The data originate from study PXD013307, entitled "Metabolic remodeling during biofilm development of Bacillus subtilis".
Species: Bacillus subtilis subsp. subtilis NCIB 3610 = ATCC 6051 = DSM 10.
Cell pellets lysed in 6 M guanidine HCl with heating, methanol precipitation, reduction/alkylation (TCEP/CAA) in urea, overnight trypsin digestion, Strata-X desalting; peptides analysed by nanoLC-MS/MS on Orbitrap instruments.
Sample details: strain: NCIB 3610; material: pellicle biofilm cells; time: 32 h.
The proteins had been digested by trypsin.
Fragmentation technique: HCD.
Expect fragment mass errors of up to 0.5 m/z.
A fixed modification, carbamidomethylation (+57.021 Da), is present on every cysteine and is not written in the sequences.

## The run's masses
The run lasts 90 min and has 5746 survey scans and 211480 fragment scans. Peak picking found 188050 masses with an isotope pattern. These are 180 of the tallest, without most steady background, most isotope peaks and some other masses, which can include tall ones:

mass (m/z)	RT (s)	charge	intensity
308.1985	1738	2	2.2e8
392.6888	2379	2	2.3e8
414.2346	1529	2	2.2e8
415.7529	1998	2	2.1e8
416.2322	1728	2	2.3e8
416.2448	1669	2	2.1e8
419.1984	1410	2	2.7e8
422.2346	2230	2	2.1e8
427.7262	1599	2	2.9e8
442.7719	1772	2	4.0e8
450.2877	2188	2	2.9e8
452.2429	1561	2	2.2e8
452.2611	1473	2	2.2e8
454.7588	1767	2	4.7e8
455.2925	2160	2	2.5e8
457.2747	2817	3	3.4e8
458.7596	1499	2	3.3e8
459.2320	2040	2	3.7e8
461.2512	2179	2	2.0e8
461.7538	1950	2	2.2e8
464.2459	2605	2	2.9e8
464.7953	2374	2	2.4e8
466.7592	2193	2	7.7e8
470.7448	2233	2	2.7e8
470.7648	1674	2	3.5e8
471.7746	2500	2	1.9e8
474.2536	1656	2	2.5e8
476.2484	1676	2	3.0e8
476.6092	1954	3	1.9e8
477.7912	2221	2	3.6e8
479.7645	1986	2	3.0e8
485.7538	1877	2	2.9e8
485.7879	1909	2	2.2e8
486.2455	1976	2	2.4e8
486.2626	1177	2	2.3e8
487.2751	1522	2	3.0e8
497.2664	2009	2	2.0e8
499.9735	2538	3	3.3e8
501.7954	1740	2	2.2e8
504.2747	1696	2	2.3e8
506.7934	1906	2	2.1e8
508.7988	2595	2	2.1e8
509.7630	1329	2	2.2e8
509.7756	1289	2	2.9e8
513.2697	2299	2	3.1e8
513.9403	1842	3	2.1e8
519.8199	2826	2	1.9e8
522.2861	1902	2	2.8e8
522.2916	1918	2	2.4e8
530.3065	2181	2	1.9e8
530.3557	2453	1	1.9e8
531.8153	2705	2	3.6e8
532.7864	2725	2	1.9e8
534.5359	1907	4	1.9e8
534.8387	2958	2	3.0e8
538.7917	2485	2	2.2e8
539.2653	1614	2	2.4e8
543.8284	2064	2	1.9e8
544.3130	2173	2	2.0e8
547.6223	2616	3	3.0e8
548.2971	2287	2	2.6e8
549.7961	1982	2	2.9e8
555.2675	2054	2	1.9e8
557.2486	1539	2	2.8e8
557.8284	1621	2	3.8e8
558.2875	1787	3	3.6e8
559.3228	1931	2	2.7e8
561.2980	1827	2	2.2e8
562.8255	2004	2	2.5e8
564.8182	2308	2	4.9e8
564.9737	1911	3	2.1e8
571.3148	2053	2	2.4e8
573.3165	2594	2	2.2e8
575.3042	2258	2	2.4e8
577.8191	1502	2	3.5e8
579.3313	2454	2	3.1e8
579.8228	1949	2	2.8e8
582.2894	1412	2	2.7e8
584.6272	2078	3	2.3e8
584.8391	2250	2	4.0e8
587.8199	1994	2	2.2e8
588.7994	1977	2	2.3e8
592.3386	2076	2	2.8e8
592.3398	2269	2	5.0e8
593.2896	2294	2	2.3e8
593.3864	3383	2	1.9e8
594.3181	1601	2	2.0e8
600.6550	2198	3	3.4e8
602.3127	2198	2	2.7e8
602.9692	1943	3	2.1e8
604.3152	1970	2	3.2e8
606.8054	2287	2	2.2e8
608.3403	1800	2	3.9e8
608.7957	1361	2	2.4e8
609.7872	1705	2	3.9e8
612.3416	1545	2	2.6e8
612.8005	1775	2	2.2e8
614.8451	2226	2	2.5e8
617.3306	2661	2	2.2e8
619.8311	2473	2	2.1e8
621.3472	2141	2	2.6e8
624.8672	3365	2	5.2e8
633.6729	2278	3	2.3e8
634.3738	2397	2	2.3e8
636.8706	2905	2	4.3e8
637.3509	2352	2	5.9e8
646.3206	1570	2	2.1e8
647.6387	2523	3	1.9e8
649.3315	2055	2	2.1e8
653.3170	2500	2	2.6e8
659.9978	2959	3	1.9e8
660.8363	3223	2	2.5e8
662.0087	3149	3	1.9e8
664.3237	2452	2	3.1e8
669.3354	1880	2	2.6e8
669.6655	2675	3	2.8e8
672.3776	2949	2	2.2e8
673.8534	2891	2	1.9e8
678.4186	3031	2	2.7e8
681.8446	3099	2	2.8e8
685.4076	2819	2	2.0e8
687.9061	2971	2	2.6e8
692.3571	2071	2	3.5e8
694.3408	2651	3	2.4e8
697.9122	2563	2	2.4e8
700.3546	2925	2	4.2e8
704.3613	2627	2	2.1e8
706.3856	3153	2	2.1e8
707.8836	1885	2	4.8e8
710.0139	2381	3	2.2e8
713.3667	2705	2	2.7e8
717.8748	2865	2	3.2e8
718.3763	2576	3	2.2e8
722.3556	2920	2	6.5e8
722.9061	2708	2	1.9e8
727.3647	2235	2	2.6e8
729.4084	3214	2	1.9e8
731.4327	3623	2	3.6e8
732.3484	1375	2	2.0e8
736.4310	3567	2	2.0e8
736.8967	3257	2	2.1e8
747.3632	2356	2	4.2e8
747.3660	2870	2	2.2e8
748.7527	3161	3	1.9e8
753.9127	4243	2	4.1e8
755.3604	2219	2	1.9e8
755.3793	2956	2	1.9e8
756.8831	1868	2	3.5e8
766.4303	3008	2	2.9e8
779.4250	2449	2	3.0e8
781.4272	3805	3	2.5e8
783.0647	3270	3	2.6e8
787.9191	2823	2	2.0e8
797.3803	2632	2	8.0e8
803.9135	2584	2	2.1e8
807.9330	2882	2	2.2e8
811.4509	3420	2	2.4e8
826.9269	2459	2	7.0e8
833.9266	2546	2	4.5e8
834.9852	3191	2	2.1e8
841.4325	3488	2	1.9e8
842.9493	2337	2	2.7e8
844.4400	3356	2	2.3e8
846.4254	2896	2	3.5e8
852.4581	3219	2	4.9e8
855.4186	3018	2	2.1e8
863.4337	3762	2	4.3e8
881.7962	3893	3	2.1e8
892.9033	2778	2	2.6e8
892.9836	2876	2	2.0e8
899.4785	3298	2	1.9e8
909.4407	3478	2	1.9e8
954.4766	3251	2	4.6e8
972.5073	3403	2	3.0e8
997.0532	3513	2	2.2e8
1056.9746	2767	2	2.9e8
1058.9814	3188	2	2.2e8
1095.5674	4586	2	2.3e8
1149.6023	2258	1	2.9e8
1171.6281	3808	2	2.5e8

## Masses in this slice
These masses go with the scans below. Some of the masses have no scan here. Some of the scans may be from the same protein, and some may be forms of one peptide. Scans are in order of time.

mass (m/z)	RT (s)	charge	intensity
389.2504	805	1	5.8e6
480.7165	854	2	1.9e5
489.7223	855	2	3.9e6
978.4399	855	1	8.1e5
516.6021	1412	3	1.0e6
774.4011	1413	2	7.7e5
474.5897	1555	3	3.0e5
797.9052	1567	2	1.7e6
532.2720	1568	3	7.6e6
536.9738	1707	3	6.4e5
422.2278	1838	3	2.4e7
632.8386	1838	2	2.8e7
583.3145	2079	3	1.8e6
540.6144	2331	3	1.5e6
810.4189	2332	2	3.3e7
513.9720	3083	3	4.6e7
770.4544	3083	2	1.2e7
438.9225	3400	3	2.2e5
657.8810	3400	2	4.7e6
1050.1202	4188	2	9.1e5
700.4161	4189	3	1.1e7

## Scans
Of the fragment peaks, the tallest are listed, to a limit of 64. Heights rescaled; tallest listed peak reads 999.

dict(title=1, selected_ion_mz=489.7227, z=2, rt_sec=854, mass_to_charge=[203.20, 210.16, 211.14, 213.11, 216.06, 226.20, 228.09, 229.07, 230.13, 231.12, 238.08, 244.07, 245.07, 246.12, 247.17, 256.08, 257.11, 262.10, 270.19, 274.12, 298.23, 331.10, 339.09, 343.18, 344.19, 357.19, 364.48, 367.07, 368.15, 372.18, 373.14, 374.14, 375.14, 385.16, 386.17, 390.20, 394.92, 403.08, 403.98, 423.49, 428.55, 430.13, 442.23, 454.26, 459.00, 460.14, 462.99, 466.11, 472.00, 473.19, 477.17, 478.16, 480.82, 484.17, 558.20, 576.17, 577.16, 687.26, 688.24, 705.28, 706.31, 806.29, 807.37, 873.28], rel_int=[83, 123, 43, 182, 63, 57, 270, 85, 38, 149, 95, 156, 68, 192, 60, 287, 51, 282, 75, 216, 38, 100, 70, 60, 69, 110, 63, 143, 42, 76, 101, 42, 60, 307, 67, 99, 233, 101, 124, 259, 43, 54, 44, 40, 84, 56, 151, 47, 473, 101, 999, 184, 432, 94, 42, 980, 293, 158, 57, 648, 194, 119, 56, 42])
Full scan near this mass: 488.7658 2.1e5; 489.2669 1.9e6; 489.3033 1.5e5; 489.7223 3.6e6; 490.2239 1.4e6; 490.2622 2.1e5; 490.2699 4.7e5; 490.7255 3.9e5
Match: DGTEVSQDK
Posterior probability: 99%
Peak annotations: 262.10 y_2, 390.20 y_3, 477.17 y_4, 576.17 y_5, 705.28 y_6, 806.29 y_7, 274.12 b_3, 403.08 b_4, 244.07 y_2-H2O, 372.18 y_3-H2O, 373.14 y_3-NH3, 558.20 y_5-H2O, 687.26 y_6-H2O, 256.08 b_3-H2O, 385.16 b_4-H2O, 484.17 b_5-H2O, 246.12 a_3, 375.14 a_4, 480.82 precursor-H2O++, 386.17 b_4-H2O iso1, 478.16 y_4 iso1, 577.16 y_5 iso1, 706.31 y_6 iso1, 807.37 y_7 iso1

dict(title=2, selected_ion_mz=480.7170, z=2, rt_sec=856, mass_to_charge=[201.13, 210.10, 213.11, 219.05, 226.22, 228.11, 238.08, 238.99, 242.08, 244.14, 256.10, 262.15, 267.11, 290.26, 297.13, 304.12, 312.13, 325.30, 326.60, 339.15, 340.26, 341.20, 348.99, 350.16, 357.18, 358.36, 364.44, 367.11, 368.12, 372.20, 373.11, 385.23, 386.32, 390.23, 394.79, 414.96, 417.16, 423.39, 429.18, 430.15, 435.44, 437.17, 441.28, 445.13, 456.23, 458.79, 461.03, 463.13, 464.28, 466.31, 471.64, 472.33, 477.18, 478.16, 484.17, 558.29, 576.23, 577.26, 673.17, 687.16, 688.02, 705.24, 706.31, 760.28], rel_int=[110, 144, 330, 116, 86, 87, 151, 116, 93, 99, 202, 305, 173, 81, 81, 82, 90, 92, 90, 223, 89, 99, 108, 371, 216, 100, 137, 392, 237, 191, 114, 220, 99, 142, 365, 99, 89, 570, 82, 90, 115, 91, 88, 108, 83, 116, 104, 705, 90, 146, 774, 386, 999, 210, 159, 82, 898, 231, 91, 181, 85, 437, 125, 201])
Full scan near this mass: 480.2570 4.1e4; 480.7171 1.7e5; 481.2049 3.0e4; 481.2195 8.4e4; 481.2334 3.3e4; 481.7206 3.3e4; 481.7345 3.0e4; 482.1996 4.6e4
Relative to scan 1, this peptide measures about 18.01 Da lighter. The peaks in common include scan 1's y_2, y_3, y_4, y_5 and y_6. Shifted by that mass: scan 1's b_3 to 256.10.
Match: DGT[Dehydrated]EVSQDK
Posterior probability: 85%
Peak annotations: 262.15 y_2, 390.23 y_3, 477.18 y_4, 576.23 y_5, 705.24 y_6, 394.79 y_7++, 423.39 y_8++, 256.10 b_3, 484.17 b_5, 244.14 y_2-H2O, 372.20 y_3-H2O, 558.29 y_5-H2O, 238.08 b_3-H2O, 367.11 b_4-H2O, 228.11 a_3, 471.64 precursor-H2O++, 478.16 y_4 iso1, 577.26 y_5 iso1, 706.31 y_6 iso1

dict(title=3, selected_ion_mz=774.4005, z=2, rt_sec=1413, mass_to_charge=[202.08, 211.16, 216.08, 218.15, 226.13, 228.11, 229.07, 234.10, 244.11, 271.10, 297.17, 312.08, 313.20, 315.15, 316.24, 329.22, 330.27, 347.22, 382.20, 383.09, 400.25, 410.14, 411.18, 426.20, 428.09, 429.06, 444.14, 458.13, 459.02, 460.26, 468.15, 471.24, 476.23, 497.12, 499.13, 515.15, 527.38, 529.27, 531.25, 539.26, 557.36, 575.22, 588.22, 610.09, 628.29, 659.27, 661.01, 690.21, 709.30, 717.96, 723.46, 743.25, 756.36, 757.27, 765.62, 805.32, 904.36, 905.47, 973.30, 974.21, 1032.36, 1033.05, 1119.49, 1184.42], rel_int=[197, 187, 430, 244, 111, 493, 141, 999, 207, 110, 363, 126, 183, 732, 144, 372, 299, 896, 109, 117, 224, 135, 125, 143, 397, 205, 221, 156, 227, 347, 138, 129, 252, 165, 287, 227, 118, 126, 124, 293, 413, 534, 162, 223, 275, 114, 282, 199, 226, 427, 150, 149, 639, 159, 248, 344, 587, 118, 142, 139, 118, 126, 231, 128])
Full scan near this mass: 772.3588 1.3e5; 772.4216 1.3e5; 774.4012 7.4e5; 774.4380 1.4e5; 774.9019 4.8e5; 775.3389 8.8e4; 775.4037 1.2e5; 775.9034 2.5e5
Match: INSNSKVDDVELSK
Posterior probability: 99%
Peak annotations: 234.10 y_2, 347.22 y_3, 476.23 y_4, 575.22 y_5, 690.21 y_6, 805.32 y_7, 904.36 y_8, 1032.36 y_9, 1119.49 y_10, 661.01 y_12++, 717.96 y_13++, 228.11 b_2, 315.15 b_3, 743.25 b_7, 973.30 b_9, 216.08 y_2-H2O, 329.22 y_3-H2O, 297.17 b_3-H2O, 499.13 b_5-NH3, 1184.42 b_11-NH3, 765.62 precursor-H2O++, 905.47 y_8 iso1

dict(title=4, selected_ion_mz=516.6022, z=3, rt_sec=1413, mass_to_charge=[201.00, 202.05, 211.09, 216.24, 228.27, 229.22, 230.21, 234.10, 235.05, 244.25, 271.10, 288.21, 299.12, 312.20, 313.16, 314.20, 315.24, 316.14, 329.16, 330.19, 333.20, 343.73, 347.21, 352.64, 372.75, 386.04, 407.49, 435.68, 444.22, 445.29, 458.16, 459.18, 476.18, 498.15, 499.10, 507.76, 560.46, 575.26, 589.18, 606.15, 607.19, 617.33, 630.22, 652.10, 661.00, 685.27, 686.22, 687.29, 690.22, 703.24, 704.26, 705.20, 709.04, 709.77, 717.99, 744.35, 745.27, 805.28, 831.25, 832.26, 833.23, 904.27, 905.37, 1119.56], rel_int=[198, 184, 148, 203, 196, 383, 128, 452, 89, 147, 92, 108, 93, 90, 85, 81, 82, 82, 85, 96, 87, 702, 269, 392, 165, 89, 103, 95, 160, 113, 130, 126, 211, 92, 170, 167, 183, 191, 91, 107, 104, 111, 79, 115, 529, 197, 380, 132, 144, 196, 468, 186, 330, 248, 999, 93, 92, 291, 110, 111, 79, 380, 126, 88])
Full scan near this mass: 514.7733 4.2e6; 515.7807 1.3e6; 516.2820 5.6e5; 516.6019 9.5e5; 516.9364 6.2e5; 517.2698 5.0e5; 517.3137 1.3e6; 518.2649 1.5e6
The same neutral mass as scan 3, in a different charge state and at about the same time. Shared peaks include scan 3's y_4, y_5, y_6, y_7, y_8, y_10, y_12++ and y_13++.
Match: INSNSKVDDVELSK
Posterior probability: 99%
Peak annotations: 234.10 y_2, 347.21 y_3, 476.18 y_4, 575.26 y_5, 288.21 y_5++, 690.22 y_6, 805.28 y_7, 904.27 y_8, 1119.56 y_10, 560.46 y_10++, 617.33 y_11++, 661.00 y_12++, 717.99 y_13++, 315.24 b_3, 329.16 y_3-H2O, 458.16 y_4-H2O, 498.15 b_5-H2O, 499.10 b_5-NH3, 905.37 y_8 iso1

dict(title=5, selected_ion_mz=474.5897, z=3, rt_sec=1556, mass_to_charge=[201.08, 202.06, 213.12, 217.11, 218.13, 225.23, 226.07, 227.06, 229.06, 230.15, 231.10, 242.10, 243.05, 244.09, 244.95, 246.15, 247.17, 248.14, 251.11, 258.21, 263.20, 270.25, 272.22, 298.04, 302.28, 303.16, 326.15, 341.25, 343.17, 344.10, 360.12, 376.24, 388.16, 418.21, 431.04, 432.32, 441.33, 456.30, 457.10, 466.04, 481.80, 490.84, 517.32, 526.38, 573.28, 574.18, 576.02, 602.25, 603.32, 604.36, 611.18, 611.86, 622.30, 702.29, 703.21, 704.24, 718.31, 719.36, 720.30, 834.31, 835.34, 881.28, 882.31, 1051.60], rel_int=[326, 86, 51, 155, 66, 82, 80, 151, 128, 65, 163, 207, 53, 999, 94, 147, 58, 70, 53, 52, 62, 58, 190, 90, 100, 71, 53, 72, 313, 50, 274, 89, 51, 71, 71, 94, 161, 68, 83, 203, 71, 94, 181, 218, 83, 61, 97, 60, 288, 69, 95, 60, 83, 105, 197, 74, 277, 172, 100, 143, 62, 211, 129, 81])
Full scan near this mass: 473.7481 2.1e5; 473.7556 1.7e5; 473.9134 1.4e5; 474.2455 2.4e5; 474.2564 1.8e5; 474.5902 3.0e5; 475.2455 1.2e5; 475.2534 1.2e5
Match: SLAVAVYN[Deamidated]HYKR
Posterior probability: 99%
Peak annotations: 466.04 y_3, 603.32 y_4, 302.28 y_4++, 718.31 y_5, 881.28 y_6, 441.33 y_6++, 490.84 y_7++, 1051.60 y_8, 526.38 y_8++, 576.02 y_9++, 611.18 y_10++, 201.08 b_2, 272.22 b_3, 244.09 a_3, 343.17 a_4, 604.36 y_4 iso1, 882.31 y_6 iso1

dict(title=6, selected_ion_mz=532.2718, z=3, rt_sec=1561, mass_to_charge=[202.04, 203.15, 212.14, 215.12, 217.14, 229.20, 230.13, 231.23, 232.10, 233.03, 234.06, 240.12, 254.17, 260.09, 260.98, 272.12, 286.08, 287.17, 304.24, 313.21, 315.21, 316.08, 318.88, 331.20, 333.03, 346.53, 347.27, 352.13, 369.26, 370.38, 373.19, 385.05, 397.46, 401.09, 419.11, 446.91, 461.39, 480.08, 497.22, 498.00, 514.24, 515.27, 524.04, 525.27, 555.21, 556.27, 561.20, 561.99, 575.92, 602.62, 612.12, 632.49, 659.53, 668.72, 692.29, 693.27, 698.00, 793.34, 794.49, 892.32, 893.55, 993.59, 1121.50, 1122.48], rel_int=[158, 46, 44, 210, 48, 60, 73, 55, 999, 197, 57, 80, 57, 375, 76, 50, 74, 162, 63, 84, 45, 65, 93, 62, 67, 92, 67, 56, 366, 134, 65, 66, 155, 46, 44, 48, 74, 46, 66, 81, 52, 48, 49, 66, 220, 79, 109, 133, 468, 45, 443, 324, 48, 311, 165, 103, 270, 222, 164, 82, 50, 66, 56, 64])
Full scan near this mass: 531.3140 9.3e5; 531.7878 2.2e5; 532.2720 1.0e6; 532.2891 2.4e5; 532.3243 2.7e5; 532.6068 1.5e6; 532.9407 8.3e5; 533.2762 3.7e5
Match: CVITGATVTHGEPPR
Posterior probability: 99%
Peak annotations: 272.12 y_2, 369.26 y_3, 555.21 y_5, 692.29 y_6, 793.34 y_7, 397.46 y_7++, 892.32 y_8, 446.91 y_8++, 993.59 y_9, 497.22 y_9++, 1121.50 y_11, 561.20 y_11++, 612.12 y_12++, 668.72 y_13++, 260.09 b_2, 373.19 b_3, 254.17 y_2-H2O, 232.10 a_2, 556.27 y_5 iso1

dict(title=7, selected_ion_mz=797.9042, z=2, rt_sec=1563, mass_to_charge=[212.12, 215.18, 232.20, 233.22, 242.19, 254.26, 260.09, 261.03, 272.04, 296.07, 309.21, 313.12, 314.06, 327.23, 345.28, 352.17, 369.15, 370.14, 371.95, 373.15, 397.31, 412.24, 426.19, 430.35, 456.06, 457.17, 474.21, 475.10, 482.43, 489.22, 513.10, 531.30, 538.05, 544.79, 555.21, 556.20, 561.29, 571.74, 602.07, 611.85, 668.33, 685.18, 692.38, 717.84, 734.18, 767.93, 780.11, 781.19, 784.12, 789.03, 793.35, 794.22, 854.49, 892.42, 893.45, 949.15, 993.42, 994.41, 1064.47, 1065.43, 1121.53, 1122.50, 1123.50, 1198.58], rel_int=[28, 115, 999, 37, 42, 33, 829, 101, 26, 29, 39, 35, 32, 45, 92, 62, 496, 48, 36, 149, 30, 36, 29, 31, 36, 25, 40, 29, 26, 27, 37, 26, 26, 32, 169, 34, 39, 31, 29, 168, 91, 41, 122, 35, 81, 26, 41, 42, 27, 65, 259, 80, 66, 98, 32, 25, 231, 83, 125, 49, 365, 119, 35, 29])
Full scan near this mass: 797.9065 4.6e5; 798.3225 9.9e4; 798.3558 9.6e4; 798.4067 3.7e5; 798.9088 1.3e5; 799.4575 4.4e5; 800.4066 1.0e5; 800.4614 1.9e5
The same neutral mass as scan 6, at another charge and at about the same time. The peaks in common include scan 6's y_7, y_7++, y_8, y_9, y_11, y_11++, y_12++ and y_13++.
Match: CVITGATVTHGEPPR
Posterior probability: 99%
Peak annotations: 272.04 y_2, 369.15 y_3, 555.21 y_5, 692.38 y_6, 793.35 y_7, 397.31 y_7++, 892.42 y_8, 993.42 y_9, 1064.47 y_10, 1121.53 y_11, 561.29 y_11++, 611.85 y_12++, 668.33 y_13++, 717.84 y_14++, 260.09 b_2, 373.15 b_3, 474.21 b_4, 531.30 b_5, 352.17 y_3-NH3, 242.19 b_2-H2O, 232.20 a_2, 345.28 a_3, 1198.58 a_12, 370.14 y_3 iso1, 556.20 y_5 iso1, 794.22 y_7 iso1, 893.45 y_8 iso1, 994.41 y_9 iso1, 1065.43 y_10 iso1, 1122.50 y_11 iso1

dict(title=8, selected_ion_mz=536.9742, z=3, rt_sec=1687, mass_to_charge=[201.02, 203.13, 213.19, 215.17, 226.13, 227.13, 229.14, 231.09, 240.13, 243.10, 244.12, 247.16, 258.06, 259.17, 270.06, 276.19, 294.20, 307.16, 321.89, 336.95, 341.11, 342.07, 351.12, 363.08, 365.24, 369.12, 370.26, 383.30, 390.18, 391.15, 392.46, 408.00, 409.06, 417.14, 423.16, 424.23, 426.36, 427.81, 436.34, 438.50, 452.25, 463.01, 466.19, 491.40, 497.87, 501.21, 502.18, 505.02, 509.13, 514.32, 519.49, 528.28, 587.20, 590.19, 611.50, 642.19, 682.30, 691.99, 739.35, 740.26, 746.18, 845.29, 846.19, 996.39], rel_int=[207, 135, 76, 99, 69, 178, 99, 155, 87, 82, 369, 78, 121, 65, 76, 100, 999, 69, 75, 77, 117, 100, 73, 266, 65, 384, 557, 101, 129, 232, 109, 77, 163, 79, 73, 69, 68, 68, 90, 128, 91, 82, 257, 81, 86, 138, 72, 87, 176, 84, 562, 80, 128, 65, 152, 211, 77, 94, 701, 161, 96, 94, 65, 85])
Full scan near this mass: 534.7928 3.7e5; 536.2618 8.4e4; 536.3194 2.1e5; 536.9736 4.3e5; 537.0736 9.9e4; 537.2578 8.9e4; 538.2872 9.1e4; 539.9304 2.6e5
Match: ILEGTVASVPPQGGRK
Posterior probability: 90%
Peak annotations: 417.14 y_4, 642.19 y_6, 321.89 y_6++, 739.35 y_7, 370.26 y_7++, 996.39 y_10, 691.99 y_14++, 227.13 b_2, 514.32 b_5, 528.28 y_5-NH3, 740.26 y_7 iso1

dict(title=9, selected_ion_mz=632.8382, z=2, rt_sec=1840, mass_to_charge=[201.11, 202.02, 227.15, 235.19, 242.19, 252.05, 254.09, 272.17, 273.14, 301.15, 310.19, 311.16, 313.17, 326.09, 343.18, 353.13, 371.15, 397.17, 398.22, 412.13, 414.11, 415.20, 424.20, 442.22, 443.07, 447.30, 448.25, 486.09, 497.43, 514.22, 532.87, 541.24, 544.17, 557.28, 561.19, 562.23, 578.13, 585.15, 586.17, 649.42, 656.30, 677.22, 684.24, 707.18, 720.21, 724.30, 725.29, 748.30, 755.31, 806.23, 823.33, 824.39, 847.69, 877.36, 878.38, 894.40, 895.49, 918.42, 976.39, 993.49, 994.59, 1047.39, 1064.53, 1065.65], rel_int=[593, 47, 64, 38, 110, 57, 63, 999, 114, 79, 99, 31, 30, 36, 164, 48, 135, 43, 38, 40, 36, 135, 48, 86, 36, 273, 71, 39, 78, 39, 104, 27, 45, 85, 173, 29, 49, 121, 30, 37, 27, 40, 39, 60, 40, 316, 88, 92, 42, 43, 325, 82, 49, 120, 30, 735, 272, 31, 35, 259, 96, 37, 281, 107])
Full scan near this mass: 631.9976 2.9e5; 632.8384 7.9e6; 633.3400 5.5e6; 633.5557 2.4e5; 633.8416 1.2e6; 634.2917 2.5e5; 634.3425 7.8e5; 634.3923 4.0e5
Relative to scan 5, this peptide measures about 157.09 Da lighter. Recurring here: that scan's b_2 and b_3. Moved by the same mass, divided by the ion's charge: that scan's y_5 to 561.19 (y_4 here), y_6 to 724.30 (y_5 here), y_7++ to 412.13 (y_6++ here), y_8 to 894.40 (y_7 here), y_9++ to 497.43 (y_8++ here).
Match: SLAVAVYNHYK
Posterior probability: 99%
Peak annotations: 310.19 y_2, 447.30 y_3, 561.19 y_4, 724.30 y_5, 823.33 y_6, 412.13 y_6++, 894.40 y_7, 993.49 y_8, 497.43 y_8++, 1064.53 y_9, 532.87 y_9++, 201.11 b_2, 272.17 b_3, 371.15 b_4, 442.22 b_5, 541.24 b_6, 544.17 y_4-NH3, 877.36 y_7-NH3, 976.39 y_8-NH3, 254.09 b_3-H2O, 353.13 b_4-H2O, 424.20 b_5-H2O, 343.18 a_4, 443.07 b_5 iso1, 448.25 y_3 iso1, 562.23 y_4 iso1, 725.29 y_5 iso1, 824.39 y_6 iso1, 878.38 y_7-NH3 iso1, 895.49 y_7 iso1, 994.59 y_8 iso1, 1065.65 y_9 iso1

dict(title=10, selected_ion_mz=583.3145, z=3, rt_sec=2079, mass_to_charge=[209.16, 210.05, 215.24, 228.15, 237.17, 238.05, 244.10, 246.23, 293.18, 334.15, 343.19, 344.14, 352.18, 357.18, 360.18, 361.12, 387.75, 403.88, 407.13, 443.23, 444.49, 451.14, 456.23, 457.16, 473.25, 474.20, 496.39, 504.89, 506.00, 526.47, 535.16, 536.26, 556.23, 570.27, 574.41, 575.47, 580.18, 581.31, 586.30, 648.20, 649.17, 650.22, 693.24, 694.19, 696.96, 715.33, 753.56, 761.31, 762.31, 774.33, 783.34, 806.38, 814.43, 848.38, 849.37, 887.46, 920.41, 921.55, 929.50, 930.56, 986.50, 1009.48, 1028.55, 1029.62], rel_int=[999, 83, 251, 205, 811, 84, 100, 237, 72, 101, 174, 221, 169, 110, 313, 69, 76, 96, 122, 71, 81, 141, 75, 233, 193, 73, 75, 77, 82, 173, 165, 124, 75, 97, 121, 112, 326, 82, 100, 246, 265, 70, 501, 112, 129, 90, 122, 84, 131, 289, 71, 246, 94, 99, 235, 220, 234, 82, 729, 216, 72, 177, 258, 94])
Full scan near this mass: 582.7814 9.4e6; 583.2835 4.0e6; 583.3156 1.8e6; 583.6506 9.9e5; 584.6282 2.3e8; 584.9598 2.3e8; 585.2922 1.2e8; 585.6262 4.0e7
Match: EILNEYVIGQDQAKK
Posterior probability: 90%
Peak annotations: 774.33 y_7, 387.75 y_7++, 887.46 y_8, 444.49 y_8++, 986.50 y_9, 696.96 y_12++, 753.56 y_13++, 762.31 b_6, 580.18 b_10++, 456.23 y_4-H2O, 693.24 b_12-H2O++

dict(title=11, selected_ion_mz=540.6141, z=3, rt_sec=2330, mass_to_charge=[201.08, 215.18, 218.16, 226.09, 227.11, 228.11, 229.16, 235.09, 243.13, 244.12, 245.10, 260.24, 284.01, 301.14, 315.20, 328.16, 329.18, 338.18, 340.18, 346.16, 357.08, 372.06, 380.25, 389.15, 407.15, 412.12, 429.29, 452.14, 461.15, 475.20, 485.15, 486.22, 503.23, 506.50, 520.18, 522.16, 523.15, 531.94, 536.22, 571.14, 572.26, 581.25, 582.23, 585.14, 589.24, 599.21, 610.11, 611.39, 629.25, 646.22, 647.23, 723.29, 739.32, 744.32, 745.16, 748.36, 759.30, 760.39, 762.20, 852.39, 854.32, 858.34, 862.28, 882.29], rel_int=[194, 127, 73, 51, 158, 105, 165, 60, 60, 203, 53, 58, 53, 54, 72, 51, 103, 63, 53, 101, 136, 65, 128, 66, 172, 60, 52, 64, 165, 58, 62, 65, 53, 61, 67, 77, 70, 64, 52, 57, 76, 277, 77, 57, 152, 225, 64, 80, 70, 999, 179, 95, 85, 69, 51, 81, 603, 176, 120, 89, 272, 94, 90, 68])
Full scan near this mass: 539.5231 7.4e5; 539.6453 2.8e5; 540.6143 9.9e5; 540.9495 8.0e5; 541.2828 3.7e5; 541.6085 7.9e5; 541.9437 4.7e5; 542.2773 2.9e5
Against scan 10, this peptide measures about 128.10 Da lighter. Shared peaks include that scan's b_6. Moved by the same mass, divided by the ion's charge: that scan's y_7 to 646.22 (y_6 here), y_8 to 759.30 (y_7 here), y_8++ to 380.25 (y_7++ here), y_9 to 858.34 (y_8 here).
Match: EILNEYVIGQDQAK
Posterior probability: 99%
Peak annotations: 218.16 y_2, 346.16 y_3, 461.15 y_4, 589.24 y_5, 646.22 y_6, 759.30 y_7, 380.25 y_7++, 858.34 y_8, 243.13 b_2, 599.21 b_5, 762.20 b_6, 201.08 y_2-NH3, 329.18 y_3-NH3, 338.18 b_3-H2O, 452.14 b_4-H2O, 581.25 b_5-H2O, 744.32 b_6-H2O, 647.23 y_6 iso1, 760.39 y_7 iso1

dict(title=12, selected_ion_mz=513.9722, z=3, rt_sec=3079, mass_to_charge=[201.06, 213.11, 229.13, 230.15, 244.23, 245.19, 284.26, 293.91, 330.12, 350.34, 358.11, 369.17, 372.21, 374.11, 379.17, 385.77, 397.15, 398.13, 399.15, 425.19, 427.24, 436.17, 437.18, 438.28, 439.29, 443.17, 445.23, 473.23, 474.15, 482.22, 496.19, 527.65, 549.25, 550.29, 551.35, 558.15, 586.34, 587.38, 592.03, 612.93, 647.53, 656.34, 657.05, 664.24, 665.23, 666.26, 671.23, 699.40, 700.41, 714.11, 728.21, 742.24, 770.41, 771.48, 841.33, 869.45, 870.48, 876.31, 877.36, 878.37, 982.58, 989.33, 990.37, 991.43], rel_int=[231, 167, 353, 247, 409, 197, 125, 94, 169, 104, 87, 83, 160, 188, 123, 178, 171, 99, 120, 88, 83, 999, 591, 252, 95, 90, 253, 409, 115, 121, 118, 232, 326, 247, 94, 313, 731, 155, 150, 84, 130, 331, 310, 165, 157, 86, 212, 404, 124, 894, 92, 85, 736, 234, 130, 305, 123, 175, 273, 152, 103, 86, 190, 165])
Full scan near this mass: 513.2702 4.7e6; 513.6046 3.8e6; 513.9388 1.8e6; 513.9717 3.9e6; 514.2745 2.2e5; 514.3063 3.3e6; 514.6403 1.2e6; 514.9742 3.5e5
Match: LDEEALVAILTKPK
Posterior probability: 99%
Peak annotations: 244.23 y_2, 372.21 y_3, 473.23 y_4, 586.34 y_5, 699.40 y_6, 350.34 y_6++, 770.41 y_7, 869.45 y_8, 982.58 y_9, 592.03 y_11++, 656.34 y_12++, 714.11 y_13++, 229.13 b_2, 358.11 b_3, 558.15 b_5, 671.23 b_6, 841.33 b_8, 201.06 a_2, 330.12 a_3, 385.77 b_7++ or y_7++, 474.15 y_4 iso1, 587.38 y_5 iso1, 700.41 y_6 iso1, 771.48 y_7 iso1, 870.48 y_8 iso1

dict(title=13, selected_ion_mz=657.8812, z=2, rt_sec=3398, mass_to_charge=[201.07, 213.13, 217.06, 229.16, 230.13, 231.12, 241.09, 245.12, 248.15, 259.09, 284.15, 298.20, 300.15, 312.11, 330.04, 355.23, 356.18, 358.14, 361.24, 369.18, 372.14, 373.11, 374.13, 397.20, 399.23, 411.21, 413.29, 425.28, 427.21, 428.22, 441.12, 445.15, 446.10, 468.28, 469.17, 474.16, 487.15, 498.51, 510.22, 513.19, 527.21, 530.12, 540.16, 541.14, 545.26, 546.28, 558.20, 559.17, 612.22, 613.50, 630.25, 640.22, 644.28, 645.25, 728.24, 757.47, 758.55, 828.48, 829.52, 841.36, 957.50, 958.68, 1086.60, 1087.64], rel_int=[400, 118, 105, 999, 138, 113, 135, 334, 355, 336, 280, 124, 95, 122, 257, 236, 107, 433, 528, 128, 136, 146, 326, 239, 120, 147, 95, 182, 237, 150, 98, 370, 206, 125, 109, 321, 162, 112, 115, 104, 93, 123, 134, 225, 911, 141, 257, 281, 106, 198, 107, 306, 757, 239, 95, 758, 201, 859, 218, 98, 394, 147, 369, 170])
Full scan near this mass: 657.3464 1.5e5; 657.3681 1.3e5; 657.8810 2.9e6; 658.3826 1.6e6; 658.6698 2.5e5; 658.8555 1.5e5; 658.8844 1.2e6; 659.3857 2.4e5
Compared with scan 12, this peptide measures about 225.15 Da lighter. The peaks in common include scan 12's b_2, b_3, b_5 and b_8. Moved by the same mass: that scan's y_4 to 248.15 (y_2 here), y_5 to 361.24 (y_3 here), y_6 to 474.16 (y_4 here), y_7 to 545.26 (y_5 here), y_8 to 644.28 (y_6 here).
Match: LDEEALVAILTK
Posterior probability: 99%
Peak annotations: 248.15 y_2, 361.24 y_3, 474.16 y_4, 545.26 y_5, 644.28 y_6, 757.47 y_7, 828.48 y_8, 957.50 y_9, 1086.60 y_10, 229.16 b_2, 358.14 b_3, 487.15 b_4, 558.20 b_5, 841.36 b_8, 540.16 b_5-H2O, 201.07 a_2, 330.04 a_3, 530.12 a_5, 546.28 y_5 iso1, 645.25 y_6 iso1, 758.55 y_7 iso1, 829.52 y_8 iso1, 958.68 y_9 iso1, 1087.64 y_10 iso1

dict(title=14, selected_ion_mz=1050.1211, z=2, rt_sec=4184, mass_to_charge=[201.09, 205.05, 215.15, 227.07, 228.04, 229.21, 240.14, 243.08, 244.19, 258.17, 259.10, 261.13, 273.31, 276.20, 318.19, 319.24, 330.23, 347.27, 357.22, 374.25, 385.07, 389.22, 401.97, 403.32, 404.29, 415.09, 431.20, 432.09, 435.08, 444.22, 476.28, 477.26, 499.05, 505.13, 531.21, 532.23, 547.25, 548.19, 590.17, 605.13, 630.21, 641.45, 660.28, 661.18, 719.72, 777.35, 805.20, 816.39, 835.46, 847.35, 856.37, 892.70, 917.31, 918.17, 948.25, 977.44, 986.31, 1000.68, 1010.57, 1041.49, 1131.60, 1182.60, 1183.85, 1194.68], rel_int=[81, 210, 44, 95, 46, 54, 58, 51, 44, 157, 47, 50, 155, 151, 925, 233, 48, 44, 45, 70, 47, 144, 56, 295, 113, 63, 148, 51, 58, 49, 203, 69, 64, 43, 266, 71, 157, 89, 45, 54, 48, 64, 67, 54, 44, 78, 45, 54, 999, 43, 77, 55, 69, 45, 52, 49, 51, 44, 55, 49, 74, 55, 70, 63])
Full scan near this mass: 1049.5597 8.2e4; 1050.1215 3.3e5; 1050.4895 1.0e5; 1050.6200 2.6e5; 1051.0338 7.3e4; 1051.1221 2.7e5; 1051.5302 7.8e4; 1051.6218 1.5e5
Match: FGLIPEFIGRLPVIASLEK
Posterior probability: 99%
Peak annotations: 276.20 y_2, 389.22 y_3, 476.28 y_4, 547.25 y_5, 660.28 y_6, 1182.60 y_11, 835.46 y_15++, 205.05 b_2, 318.19 b_3, 431.20 b_4, 258.17 y_2-H2O, 403.32 a_4, 432.09 b_4 iso1, 477.26 y_4 iso1

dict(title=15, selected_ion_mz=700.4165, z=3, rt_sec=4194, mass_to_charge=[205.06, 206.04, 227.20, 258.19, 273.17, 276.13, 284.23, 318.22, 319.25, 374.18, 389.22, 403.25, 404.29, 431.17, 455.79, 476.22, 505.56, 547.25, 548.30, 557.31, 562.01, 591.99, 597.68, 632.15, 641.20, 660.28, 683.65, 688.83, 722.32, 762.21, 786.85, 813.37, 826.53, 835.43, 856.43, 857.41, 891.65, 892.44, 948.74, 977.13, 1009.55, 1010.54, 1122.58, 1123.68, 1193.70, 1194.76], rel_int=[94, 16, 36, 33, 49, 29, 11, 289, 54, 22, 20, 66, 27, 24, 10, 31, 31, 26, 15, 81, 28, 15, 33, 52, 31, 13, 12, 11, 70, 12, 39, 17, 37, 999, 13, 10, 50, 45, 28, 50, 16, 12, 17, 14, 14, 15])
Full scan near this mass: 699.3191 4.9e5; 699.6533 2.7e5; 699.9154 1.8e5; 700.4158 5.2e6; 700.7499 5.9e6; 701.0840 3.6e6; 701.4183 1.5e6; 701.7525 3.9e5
The same neutral mass as scan 14, at another charge and at about the same time. Recurring here: that scan's b_2, b_3, b_4, y_2, y_3, y_4, y_5 and y_15++.
Match: FGLIPEFIGRLPVIASLEK
Posterior probability: 99%
Peak annotations: 276.13 y_2, 389.22 y_3, 476.22 y_4, 547.25 y_5, 835.43 y_15++, 891.65 y_16++, 205.06 b_2, 318.22 b_3, 431.17 b_4, 258.19 y_2-H2O, 403.25 a_4

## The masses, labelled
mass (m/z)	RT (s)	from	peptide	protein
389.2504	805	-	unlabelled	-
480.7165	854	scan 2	DGT[Dehydrated]EVSQDK	clpX
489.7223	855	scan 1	DGTEVSQDK	clpX
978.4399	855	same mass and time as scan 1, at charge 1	DGTEVSQDK	clpX
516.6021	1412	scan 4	INSNSKVDDVELSK	clpX
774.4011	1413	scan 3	INSNSKVDDVELSK	clpX
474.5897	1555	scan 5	SLAVAVYN[Deamidated]HYKR	clpX
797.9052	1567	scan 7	CVITGATVTHGEPPR	clpX
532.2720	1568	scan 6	CVITGATVTHGEPPR	clpX
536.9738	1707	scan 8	ILEGTVASVPPQGGRK	clpX
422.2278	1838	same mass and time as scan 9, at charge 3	SLAVAVYNHYK	clpX
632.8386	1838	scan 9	SLAVAVYNHYK	clpX
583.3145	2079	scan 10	EILNEYVIGQDQAKK	clpX
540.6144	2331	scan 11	EILNEYVIGQDQAK	clpX
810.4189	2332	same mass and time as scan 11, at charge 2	EILNEYVIGQDQAK	clpX
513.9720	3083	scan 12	LDEEALVAILTKPK	clpX
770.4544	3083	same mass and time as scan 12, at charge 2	LDEEALVAILTKPK	clpX
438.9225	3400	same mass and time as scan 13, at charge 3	LDEEALVAILTK	clpX
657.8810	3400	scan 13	LDEEALVAILTK	clpX
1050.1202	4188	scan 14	FGLIPEFIGRLPVIASLEK	clpX
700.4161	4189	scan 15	FGLIPEFIGRLPVIASLEK	clpX

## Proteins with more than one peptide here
- Scans 1, 2, 3, 4, 5, 6, 7, 8, 9, 10, 11, 12, 13, 14 and 15: 11 peptides of ATP-dependent Clp protease ATP-binding subunit ClpX (clpX, P50866). These scans cover residues 69-109, 211-226, 292-324, 390-404 and 409-417 of its 420 residues.